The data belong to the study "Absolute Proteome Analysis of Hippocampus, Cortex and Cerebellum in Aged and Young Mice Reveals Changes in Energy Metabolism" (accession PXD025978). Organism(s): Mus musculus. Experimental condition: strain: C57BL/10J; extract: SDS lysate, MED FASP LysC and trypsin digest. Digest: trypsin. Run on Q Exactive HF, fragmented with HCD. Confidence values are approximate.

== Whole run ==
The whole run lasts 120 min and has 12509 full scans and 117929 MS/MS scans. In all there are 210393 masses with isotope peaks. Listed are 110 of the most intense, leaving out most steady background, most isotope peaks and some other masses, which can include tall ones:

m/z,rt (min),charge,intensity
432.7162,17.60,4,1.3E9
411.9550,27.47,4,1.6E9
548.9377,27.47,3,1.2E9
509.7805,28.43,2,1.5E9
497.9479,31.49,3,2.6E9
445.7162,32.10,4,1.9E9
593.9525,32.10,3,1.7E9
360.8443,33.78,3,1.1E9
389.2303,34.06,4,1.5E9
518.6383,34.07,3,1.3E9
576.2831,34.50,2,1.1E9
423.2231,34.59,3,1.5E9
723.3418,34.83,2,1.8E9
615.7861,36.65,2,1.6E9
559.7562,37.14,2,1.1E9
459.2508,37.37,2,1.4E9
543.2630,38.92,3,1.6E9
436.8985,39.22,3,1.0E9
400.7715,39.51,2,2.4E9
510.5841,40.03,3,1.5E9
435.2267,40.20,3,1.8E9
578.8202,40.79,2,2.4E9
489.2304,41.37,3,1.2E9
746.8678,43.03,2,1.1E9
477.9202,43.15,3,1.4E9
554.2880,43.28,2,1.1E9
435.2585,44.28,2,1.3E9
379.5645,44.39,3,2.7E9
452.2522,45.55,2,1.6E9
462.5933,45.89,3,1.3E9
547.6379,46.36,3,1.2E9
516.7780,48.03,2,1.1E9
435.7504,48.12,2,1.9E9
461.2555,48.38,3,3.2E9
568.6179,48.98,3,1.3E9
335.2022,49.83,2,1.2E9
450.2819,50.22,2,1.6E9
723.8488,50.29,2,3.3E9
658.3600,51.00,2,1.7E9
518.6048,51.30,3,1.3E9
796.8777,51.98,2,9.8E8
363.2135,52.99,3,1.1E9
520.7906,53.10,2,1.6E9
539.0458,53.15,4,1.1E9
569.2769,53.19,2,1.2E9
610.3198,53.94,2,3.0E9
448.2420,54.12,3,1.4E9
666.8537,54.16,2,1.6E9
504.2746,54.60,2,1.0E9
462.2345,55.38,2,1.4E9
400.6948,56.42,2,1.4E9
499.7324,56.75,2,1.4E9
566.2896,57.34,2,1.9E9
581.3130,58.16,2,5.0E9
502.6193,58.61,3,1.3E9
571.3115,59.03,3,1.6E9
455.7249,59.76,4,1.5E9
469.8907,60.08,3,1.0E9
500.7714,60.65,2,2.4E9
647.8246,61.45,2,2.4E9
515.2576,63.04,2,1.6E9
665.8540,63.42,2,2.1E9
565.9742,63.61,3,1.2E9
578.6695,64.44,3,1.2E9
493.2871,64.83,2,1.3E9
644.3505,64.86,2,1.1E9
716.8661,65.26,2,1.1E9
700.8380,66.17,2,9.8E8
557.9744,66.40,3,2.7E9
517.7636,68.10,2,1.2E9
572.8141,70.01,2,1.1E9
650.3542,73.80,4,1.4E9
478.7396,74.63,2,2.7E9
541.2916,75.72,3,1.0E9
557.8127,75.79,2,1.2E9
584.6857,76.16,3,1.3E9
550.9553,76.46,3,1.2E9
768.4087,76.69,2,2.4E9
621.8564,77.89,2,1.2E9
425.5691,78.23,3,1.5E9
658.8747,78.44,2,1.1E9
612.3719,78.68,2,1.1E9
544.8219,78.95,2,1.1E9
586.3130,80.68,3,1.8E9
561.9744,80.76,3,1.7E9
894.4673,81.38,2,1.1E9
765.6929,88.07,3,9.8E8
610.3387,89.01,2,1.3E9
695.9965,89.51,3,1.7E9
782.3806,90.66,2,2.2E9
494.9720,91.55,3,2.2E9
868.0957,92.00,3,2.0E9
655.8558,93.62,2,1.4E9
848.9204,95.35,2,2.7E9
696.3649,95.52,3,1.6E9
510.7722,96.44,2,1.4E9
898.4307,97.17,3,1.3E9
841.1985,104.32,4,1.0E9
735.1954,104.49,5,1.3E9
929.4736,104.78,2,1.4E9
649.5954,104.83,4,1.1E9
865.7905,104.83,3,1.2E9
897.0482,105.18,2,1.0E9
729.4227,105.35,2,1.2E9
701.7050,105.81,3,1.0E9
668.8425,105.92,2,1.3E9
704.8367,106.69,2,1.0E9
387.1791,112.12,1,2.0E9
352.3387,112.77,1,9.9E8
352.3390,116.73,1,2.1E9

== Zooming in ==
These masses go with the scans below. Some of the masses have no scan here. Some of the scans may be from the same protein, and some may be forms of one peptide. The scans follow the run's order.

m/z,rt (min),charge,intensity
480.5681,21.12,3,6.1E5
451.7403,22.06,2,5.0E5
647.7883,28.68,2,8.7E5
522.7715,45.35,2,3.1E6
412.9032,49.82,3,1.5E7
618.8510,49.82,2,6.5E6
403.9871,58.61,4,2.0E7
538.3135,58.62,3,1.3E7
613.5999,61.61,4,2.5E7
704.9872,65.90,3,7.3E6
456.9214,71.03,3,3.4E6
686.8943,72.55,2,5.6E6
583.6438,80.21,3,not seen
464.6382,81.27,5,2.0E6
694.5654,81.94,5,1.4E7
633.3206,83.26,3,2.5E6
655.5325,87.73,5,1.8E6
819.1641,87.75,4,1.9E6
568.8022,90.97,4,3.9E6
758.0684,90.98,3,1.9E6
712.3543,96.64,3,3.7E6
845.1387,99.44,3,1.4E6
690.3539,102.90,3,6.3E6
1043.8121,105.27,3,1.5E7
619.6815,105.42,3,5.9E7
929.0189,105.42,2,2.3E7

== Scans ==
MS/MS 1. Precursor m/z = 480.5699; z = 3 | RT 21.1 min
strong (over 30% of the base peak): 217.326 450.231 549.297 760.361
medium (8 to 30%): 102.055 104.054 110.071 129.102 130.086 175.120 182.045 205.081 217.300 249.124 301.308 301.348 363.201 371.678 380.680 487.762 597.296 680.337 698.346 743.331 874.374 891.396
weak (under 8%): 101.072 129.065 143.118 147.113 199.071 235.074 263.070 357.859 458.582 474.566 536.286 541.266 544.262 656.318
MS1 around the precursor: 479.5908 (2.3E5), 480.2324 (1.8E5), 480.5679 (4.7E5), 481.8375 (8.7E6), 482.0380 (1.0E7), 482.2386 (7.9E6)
Candidate peptides: {"QTRTASDMVSTSR": "99%"}
Ion assignments:
450.231 y4
760.361 b7
549.297 y5
104.054 immonium M
891.396 b8
743.331 b7-NH3
680.337 y6
371.678 b7-H2O^2
380.680 b7^2
874.374 b8-NH3
363.201 y3
175.120 y1
101.072 a1
474.566 prec-H2O^3
541.266 b5-NH3
656.318 y12^2

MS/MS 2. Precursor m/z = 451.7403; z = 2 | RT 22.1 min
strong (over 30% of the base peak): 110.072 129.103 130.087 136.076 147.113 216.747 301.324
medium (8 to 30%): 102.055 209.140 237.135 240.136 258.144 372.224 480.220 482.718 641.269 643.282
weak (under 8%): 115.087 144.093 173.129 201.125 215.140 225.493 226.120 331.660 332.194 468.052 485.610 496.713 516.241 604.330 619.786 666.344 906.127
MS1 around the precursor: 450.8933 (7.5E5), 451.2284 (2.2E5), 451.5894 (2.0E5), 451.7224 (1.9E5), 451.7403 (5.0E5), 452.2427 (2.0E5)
Candidate peptides: {"HVENYLK": "60%", "other": "40%"}
Ion assignments:
129.103 y1-H2O
110.072 immonium H
136.076 immonium Y
147.113 y1
130.087 y1-NH3
643.282 b5
209.140 a2
480.220 b4
237.135 b2
102.055 immonium E
666.344 y5

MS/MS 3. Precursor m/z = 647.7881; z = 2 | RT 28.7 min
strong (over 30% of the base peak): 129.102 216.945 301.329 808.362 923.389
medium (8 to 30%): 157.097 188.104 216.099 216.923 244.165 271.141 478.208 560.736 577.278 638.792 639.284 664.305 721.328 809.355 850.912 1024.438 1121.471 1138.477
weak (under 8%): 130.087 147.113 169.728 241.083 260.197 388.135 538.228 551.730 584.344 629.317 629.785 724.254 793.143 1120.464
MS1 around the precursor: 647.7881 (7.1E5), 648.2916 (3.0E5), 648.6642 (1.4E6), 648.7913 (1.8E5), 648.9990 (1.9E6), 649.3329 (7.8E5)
Candidate peptides: {"GVNTDSGSVCREA": "99%"}
Ion assignments:
129.102 a2
808.362 y8
923.389 y9
216.099 int(NT)
157.097 b2
1024.438 y10
721.328 y7
478.208 y4
560.736 y11-H2O^2
188.104 int(NT-CO)
577.278 y5
271.141 b3
664.305 y6
1138.477 y11
1121.471 y11-H2O+i
1120.464 y11-H2O

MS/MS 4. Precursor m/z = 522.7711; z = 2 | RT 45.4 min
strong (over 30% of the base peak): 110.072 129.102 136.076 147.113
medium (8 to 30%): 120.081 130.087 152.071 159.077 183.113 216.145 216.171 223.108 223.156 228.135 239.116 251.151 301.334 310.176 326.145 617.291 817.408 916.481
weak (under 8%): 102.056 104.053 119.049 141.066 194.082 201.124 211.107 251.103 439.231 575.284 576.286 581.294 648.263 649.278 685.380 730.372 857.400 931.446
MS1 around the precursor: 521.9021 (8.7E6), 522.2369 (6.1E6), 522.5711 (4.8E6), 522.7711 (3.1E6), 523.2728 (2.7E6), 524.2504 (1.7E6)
Candidate peptides: {"LNSIGSYYK": "99%"}
Ion assignments:
136.076 immonium Y
129.102 y1-H2O
147.113 y1
130.087 y1-NH3
617.291 y5
817.408 y7
228.135 b2
223.108 int(SY-CO)
310.176 y2
183.113 int(SI-H2O)
211.107 b2-NH3
931.446 y8
251.103 int(SY)
730.372 y6
201.124 int(SI)

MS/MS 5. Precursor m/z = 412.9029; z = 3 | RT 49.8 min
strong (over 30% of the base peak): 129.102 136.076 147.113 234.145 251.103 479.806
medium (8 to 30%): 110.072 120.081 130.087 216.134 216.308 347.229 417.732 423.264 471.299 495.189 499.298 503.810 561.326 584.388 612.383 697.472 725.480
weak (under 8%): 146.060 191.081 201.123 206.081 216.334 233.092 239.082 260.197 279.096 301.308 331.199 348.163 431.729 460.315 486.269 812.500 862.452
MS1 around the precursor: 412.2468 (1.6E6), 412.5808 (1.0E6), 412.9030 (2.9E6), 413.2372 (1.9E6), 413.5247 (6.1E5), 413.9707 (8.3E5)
Candidate peptides: {"DYIRTQIISK": "99%"}
Ion assignments:
251.103 a2
479.806 y8^2
234.145 y2
129.102 y1-H2O
136.076 immonium Y
147.113 y1
130.087 y1-NH3
499.298 int(IRTQ)
423.264 y7^2
347.229 y3
216.134 y2-H2O
201.123 int(IS)
279.096 b2
460.315 y4

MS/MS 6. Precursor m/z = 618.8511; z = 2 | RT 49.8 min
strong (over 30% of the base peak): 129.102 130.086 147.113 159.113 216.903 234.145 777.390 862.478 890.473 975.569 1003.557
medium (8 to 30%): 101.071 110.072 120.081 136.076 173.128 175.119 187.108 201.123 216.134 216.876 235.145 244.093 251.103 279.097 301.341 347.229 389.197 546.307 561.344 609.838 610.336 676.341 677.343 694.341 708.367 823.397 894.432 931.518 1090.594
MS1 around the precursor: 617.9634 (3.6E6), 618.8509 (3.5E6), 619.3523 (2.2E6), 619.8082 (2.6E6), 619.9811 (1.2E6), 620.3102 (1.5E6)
Same neutral mass as scan 5, in a different charge state and at about the same time. Shared peaks include that scan's b2, y1, y2 and y3.
Candidate peptides: {"DYIRTQIISK": "99%"}
Ion assignments:
890.473 b7
234.145 y2
129.102 y1-H2O
147.113 y1
777.390 b6
1003.557 b8
862.478 a7
130.086 y1-NH3
136.076 immonium Y
216.134 y2-H2O
251.103 a2
347.229 y3
173.128 int(IS-CO)
1090.594 b9
389.197 b6^2
201.123 int(IS)
279.097 b2
610.336 prec-NH3^2
101.071 immonium Q

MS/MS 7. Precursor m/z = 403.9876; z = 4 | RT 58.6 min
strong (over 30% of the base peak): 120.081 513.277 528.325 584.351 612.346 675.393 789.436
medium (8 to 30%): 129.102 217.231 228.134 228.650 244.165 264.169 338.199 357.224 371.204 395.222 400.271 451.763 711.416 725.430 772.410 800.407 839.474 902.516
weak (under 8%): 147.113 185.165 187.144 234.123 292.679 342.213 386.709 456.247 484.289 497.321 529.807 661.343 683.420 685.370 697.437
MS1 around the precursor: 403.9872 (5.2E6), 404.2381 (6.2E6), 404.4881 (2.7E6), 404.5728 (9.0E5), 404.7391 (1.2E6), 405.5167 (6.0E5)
Candidate peptides: {"VDRLAGVINFQRPK": "99%"}
Ion assignments:
612.346 b6
789.436 y6
675.393 y5
584.351 a6
120.081 immonium F
528.325 y4
772.410 y6-NH3
129.102 y1-H2O
451.763 y7^2
371.204 b3
395.222 y6^2
228.134 int(IN)
711.416 b7
902.516 y7
338.199 y5^2
244.165 y2
683.420 a7
147.113 y1
484.289 b4
529.807 y9^2
386.709 y6-NH3^2

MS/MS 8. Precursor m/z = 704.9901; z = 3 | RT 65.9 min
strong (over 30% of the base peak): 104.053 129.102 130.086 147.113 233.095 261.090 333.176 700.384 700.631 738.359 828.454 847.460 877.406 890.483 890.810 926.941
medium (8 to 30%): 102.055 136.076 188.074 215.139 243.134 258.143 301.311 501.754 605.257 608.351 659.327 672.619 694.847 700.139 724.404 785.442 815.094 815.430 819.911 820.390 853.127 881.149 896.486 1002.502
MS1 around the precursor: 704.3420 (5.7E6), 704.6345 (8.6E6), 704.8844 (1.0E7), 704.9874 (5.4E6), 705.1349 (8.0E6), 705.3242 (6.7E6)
Candidate peptides: {"MEVDYSATVDQRLPECEK": "90%"}
Ion assignments:
261.090 b2
233.095 a2
147.113 y1
129.102 y1-H2O
926.941 y16^2
130.086 y1-NH3
877.406 y15^2
738.359 y13^2
104.053 immonium M
605.257 y5
136.076 immonium Y
1002.502 y8
102.055 immonium E
694.847 y12^2
659.327 y11^2
258.143 y2-H2O
501.754 y8^2

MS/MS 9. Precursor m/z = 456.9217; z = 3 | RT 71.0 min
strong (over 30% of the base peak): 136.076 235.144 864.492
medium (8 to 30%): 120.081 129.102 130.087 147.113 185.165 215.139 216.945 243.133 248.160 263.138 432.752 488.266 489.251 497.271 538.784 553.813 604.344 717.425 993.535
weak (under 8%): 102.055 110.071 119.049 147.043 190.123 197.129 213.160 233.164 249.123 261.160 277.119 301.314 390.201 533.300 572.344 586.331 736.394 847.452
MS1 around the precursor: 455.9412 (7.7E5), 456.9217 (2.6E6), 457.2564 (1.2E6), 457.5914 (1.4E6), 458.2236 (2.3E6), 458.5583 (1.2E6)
Candidate peptides: {"YVIEFIARETK": "99%"}
Ion assignments:
136.076 immonium Y
235.144 a2
864.492 y7
243.133 int(IE)
993.535 y8
215.139 int(IE-CO)
147.113 y1
604.344 y5
553.813 y9^2
120.081 immonium F
717.425 y6
185.165 int(VI-CO)
129.102 y1-H2O
497.271 y8^2
130.087 y1-NH3
432.752 y7^2
248.160 y2
263.138 b2
488.266 b8-NH3^2
213.160 int(VI)
249.123 int(EF-CO)
390.201 int(IEF)
102.055 immonium E
233.164 int(FI-CO)
586.331 y5-H2O
277.119 int(EF)
533.300 y4
261.160 int(FI)

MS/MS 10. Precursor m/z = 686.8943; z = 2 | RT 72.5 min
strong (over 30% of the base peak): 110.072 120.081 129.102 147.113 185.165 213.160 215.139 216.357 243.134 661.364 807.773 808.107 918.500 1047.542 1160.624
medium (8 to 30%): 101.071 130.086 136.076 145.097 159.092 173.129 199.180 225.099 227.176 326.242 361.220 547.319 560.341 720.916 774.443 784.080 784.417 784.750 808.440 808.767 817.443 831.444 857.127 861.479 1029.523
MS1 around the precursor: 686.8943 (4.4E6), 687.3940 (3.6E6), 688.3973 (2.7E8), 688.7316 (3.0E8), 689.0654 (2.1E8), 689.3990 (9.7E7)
Candidate peptides: {"VLIEGSINSVRVS": "99%"}
Ion assignments:
213.160 b2
1047.542 y10
918.500 y9
185.165 a2
1160.624 y11
661.364 y6
215.139 int(IE-CO)
243.134 int(IE)
199.180 int(LI-CO)
861.479 y8
774.443 y7
227.176 int(LI)
547.319 y5
1029.523 y10-H2O
326.242 b3
361.220 y3

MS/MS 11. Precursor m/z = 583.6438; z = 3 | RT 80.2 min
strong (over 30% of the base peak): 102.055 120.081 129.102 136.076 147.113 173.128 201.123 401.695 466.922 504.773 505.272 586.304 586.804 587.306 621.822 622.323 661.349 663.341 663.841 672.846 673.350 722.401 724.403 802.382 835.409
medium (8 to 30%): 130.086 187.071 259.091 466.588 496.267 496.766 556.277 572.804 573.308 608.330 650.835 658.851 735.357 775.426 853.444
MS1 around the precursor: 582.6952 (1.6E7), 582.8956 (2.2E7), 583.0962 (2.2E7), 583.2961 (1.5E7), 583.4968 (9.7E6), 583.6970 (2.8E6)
Candidate peptides: {"[Acetyl]-ASTVRPSFSLGNETLK": "90%"}
Ion assignments:
661.349 y6
120.081 immonium F
587.306 y5-NH3
147.113 y1
504.773 y9^2
129.102 y1-H2O
102.055 immonium E
724.403 y13^2
573.308 b11^2
496.766 y9-NH3^2+i
496.267 y9-NH3^2
130.086 y1-NH3

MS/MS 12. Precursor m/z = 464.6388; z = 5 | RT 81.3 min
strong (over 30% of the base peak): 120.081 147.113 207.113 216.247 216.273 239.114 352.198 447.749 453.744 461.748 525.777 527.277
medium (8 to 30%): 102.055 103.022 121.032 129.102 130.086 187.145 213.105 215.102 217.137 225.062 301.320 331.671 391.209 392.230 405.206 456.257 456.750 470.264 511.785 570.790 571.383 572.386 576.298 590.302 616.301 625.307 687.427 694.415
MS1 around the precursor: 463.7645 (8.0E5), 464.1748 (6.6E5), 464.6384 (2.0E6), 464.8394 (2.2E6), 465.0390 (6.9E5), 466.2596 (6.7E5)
Candidate peptides: no peptide assigned

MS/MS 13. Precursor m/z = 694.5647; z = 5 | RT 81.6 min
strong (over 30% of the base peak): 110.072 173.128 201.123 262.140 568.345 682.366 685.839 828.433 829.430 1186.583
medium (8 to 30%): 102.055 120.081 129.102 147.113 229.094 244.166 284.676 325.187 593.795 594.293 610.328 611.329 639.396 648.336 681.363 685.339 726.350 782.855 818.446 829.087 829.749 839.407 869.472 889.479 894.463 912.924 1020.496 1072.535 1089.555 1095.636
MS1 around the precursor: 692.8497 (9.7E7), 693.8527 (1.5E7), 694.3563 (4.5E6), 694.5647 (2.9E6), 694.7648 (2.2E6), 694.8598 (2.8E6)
Candidate peptides: unknown

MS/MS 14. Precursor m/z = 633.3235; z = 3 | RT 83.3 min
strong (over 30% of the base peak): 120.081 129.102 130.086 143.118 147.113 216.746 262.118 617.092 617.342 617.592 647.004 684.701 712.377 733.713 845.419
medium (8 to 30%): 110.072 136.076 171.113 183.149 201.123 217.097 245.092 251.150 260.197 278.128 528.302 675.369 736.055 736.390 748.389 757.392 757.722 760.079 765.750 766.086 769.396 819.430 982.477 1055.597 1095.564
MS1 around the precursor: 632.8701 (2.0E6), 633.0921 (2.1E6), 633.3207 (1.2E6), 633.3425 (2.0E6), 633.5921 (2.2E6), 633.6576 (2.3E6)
Candidate peptides: {"FNVNNTILHPEIVECR": "90%"}
Ion assignments:
120.081 immonium F
845.419 y7
262.118 b2
712.377 y12^2
982.477 y8
110.072 immonium H
1095.564 y9
278.128 y2
769.396 y13^2
245.092 b2-NH3

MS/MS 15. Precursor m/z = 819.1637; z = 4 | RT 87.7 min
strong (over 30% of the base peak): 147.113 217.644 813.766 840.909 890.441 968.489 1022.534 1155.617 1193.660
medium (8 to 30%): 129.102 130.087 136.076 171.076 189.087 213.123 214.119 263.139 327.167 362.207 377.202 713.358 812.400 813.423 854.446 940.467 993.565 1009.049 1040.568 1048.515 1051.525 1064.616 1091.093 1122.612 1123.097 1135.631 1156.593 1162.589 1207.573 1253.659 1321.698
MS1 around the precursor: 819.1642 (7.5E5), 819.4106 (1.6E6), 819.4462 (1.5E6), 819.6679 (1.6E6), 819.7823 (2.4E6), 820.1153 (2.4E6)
Candidate peptides: {"STEPCAHLLVSSIGVVGTAEQNRTHSASFFK": "60%", "other": "40%"}
Ion assignments:
840.909 y15^2
968.489 y18^2
890.441 y16^2
147.113 y1
129.102 y1-H2O
812.400 y14^2
1207.573 b12-H2O
130.087 y1-NH3
171.076 b2-H2O
1051.525 b10
189.087 b2

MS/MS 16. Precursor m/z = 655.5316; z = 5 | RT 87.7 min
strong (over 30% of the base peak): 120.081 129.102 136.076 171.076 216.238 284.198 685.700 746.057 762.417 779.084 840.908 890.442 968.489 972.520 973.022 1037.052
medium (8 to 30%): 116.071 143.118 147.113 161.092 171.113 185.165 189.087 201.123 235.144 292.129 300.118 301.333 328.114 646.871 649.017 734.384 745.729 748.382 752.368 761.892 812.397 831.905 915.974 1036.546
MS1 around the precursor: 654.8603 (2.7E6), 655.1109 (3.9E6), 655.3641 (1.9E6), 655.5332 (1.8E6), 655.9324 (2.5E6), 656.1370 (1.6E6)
Candidate peptides: {"STEPCAHLLVSSIGVVGTAEQNRTHSASFFK": "60%", "other": "40%"}
Ion assignments:
840.908 y15^2
890.442 y16^2
120.081 immonium F
171.076 b2-H2O
968.489 y18^2
129.102 y1-H2O
189.087 b2
161.092 a2
812.397 y14^2
147.113 y1
300.118 b3-H2O
831.905 y15-H2O^2

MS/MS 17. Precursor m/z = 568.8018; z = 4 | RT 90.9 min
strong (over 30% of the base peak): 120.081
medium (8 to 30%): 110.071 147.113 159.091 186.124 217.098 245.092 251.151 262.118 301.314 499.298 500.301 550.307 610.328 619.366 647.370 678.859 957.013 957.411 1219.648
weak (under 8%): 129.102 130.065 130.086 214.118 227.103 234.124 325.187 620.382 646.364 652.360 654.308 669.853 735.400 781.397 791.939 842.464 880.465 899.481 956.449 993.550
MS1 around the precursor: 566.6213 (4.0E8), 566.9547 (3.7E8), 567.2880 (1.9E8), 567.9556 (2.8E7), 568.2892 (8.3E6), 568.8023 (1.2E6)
Relative to scan 14, the neutral mass is about 374.23 Da heavier. Shared peaks include that scan's b2. Moved by the same mass, divided by the ion's charge: scan 14's y2 to 652.360 (y5 here), y7 to 1219.648 (y10 here), y12^2 to 899.481 (y15^2 here).
Candidate peptides: {"FNVNNTILHPEIVECRVFK": "99%"}
Ion assignments:
120.081 immonium F
262.118 b2
1219.648 y10
610.328 y10^2
110.071 immonium H
251.151 int(LH)
186.124 int(NV-CO)
678.859 y11^2
147.113 y1
245.092 b2-NH3
735.400 y12^2
842.464 y14^2
129.102 y1-H2O
234.124 a2
214.118 int(NV)
880.465 y7
791.939 y13^2
669.853 y11-H2O^2
781.397 y6
899.481 y15^2
130.086 y1-NH3
652.360 y5
227.103 int(PE)
993.550 y8

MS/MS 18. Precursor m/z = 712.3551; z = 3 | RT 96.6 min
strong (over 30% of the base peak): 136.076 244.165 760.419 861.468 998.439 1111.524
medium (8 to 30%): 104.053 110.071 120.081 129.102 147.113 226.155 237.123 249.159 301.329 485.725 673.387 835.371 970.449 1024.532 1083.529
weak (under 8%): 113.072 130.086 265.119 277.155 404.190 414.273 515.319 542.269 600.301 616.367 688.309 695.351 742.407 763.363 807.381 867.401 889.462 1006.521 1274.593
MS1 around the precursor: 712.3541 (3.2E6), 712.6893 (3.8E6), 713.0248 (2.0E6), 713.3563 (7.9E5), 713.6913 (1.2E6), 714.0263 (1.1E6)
Candidate peptides: {"GMDDRLFYIYTSGTTGLPK": "99%"}
Ion assignments:
136.076 immonium Y
998.439 b8
244.165 y2
1111.524 b9
760.419 y8
861.468 y9
673.387 y7
1024.532 y10
835.371 b7
120.081 immonium F
147.113 y1
1083.529 a9
129.102 y1-H2O
970.449 a8
249.159 y5-H2O^2
237.123 int(YT-CO)
226.155 y2-H2O
104.053 immonium M
1274.593 b10
265.119 int(YT)
1006.521 y10-H2O
688.309 b6
414.273 y4
515.319 y5
277.155 int(YI)
807.381 a7
616.367 y6
742.407 y8-H2O
130.086 y1-NH3

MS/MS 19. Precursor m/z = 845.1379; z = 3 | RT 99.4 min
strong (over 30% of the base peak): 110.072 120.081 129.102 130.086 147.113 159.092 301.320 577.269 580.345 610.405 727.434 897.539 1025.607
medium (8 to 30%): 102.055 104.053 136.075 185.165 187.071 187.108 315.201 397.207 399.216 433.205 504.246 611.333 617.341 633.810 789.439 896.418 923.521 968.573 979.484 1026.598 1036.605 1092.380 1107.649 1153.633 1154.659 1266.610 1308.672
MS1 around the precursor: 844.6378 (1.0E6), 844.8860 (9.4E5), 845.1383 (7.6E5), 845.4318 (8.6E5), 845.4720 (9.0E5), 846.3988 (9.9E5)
Candidate peptides: {"ALIRGVPESLASGEGAGAGLPALDLAK": "90%"}
Ion assignments:
727.434 y7
610.405 b6
147.113 y1
1025.607 y11
897.539 y9
129.102 y1-H2O
130.086 y1-NH3
1107.649 b11
923.521 b9
1036.605 b10
397.207 int(PALD)
102.055 immonium E
617.341 b13-H2O^2
968.573 y10

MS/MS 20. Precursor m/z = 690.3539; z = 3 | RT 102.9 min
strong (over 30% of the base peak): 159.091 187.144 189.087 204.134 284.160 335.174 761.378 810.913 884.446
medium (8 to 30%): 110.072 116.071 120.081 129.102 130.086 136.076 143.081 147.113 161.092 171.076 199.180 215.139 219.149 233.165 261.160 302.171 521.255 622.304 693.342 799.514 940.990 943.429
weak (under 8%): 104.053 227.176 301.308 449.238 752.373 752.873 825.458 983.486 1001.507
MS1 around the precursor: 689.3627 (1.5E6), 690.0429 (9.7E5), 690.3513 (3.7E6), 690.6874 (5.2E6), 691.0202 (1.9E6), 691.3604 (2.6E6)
Candidate peptides: {"STLFVPRLPDSYATWMGK": "99%"}
Ion assignments:
761.378 y13^2
884.446 y15^2
284.160 b3-H2O
810.913 y14^2
204.134 y2
159.091 immonium W
187.144 int(TL-CO)
189.087 b2
335.174 y3
940.990 y16^2
161.092 a2
120.081 immonium F
261.160 int(LF)
147.113 y1
171.076 b2-H2O
129.102 y1-H2O
233.165 int(LF-CO)
302.171 b3
521.255 y4
136.076 immonium Y
130.086 y1-NH3
215.139 int(TL)
622.304 y5
943.429 y8
693.342 y6
449.238 b4
752.873 y13-NH3^2
752.373 y13-H2O^2
104.053 immonium M

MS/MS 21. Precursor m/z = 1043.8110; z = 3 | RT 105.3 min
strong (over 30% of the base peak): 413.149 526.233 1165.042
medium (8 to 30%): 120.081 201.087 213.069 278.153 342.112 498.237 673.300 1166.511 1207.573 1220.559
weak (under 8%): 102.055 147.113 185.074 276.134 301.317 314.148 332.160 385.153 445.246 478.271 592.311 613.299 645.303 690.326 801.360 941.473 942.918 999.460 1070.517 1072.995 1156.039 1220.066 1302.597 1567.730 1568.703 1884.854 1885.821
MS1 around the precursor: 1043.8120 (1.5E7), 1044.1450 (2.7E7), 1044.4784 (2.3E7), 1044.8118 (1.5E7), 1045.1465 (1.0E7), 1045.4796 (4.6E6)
Candidate peptides: {"CPE[Dehydrated]TLFQPSFIGMESAGIH[Oxidation]ETTYNSIMK": "20%", "CPE[Dehydrated]TLFQPSFIGM[Oxidation]ESAGIHETTYNSIMK": "15%", "other": "65%"}
The peaks do not settle the modification site.
Ion assignments for the first candidate:
413.149 b4
526.233 b5
1165.042 y21^2
1220.559 y22-NH3^2
673.300 b6
498.237 a5
120.081 immonium F
278.153 y2
276.134 int(FQ)
332.160 int(PSF)
942.918 y17^2
102.055 immonium E
385.153 a4
801.360 b7
1220.066 y22-H2O^2
1567.730 y14
1156.039 y21-H2O^2
645.303 a6
314.148 int(PSF-H2O)
147.113 y1
1884.854 y17
999.460 y18^2
1302.597 b12
592.311 y5
1072.995 y19^2
478.271 y4
445.246 int(PSFI)

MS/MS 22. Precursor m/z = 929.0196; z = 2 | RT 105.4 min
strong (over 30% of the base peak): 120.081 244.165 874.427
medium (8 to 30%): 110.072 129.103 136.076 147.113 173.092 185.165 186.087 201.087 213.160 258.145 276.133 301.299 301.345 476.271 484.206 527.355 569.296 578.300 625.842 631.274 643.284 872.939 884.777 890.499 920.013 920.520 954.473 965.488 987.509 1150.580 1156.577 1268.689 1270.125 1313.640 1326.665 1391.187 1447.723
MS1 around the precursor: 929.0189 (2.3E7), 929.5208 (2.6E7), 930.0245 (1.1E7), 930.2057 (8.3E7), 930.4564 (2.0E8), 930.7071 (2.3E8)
Candidate peptides: {"EGRLQEVIETLLSLEK": "90%"}
Ion assignments:
147.113 y1
569.296 b10-H2O^2
476.271 y4
920.520 prec-NH3^2
129.103 y1-H2O
920.013 prec-H2O^2
578.300 b10^2
258.145 y2-H2O
625.842 b11-H2O^2
1268.689 b11

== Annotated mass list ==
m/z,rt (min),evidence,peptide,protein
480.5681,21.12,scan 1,QTRTASDMVSTSR,Psmd12
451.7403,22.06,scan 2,HVENYLK (uncertain),"Dhcr24, if the peptide is right"
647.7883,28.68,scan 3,GVNTDSGSVCREA,Pepd
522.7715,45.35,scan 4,LNSIGSYYK,Dhcr24
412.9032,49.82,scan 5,DYIRTQIISK,Psmd12
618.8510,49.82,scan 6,DYIRTQIISK,Psmd12
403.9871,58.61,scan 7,VDRLAGVINFQRPK,Psmd12
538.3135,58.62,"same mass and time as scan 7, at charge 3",VDRLAGVINFQRPK,Psmd12
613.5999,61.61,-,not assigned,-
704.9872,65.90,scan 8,MEVDYSATVDQRLPECEK,Psmd12
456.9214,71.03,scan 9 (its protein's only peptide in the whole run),YVIEFIARETK,Kng1 (rests on one peptide)
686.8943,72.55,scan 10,VLIEGSINSVRVS,Arpc4
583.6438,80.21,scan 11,[Acetyl]-ASTVRPSFSLGNETLK,Pepd
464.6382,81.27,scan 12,not assigned,-
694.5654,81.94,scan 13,not assigned,-
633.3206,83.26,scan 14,FNVNNTILHPEIVECR,Pepd
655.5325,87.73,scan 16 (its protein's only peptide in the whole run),STEPCAHLLVSSIGVVGTAEQNRTHSASFFK (uncertain),"Ddt, if the peptide is right (rests on one peptide)"
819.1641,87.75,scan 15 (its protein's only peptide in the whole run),STEPCAHLLVSSIGVVGTAEQNRTHSASFFK (uncertain),"Ddt, if the peptide is right (rests on one peptide)"
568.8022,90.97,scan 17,FNVNNTILHPEIVECRVFK,Pepd
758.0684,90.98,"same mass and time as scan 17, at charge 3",FNVNNTILHPEIVECRVFK,Pepd
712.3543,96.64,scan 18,GMDDRLFYIYTSGTTGLPK,Slc27a1
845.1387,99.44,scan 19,ALIRGVPESLASGEGAGAGLPALDLAK,Ddah2
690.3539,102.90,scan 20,STLFVPRLPDSYATWMGK,Pepd
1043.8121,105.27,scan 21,CPE[Dehydrated]TLFQPSFIGMESAGIH[Oxidation]ETTYNSIMK (only a guess),"Actc1 (or a close relative), if the peptide is right"
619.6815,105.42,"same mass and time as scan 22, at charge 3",EGRLQEVIETLLSLEK,Psmd12
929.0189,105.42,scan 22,EGRLQEVIETLLSLEK,Psmd12

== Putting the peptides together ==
- Scans 1, 5, 6, 7, 8 and 22: 5 peptides of 26S proteasome non-ATPase regulatory subunit 12 (Psmd12, Q9D8W5). These scans cover residues 16-33, 37-65, 198-207 and 406-419 of its 456 residues.
- Scans 3, 11, 14, 17 and 20: 5 peptides of Xaa-Pro dipeptidase (Pepd, Q11136). These scans cover residues 2-17, 93-110, 149-161 and 169-187 of its 493 residues.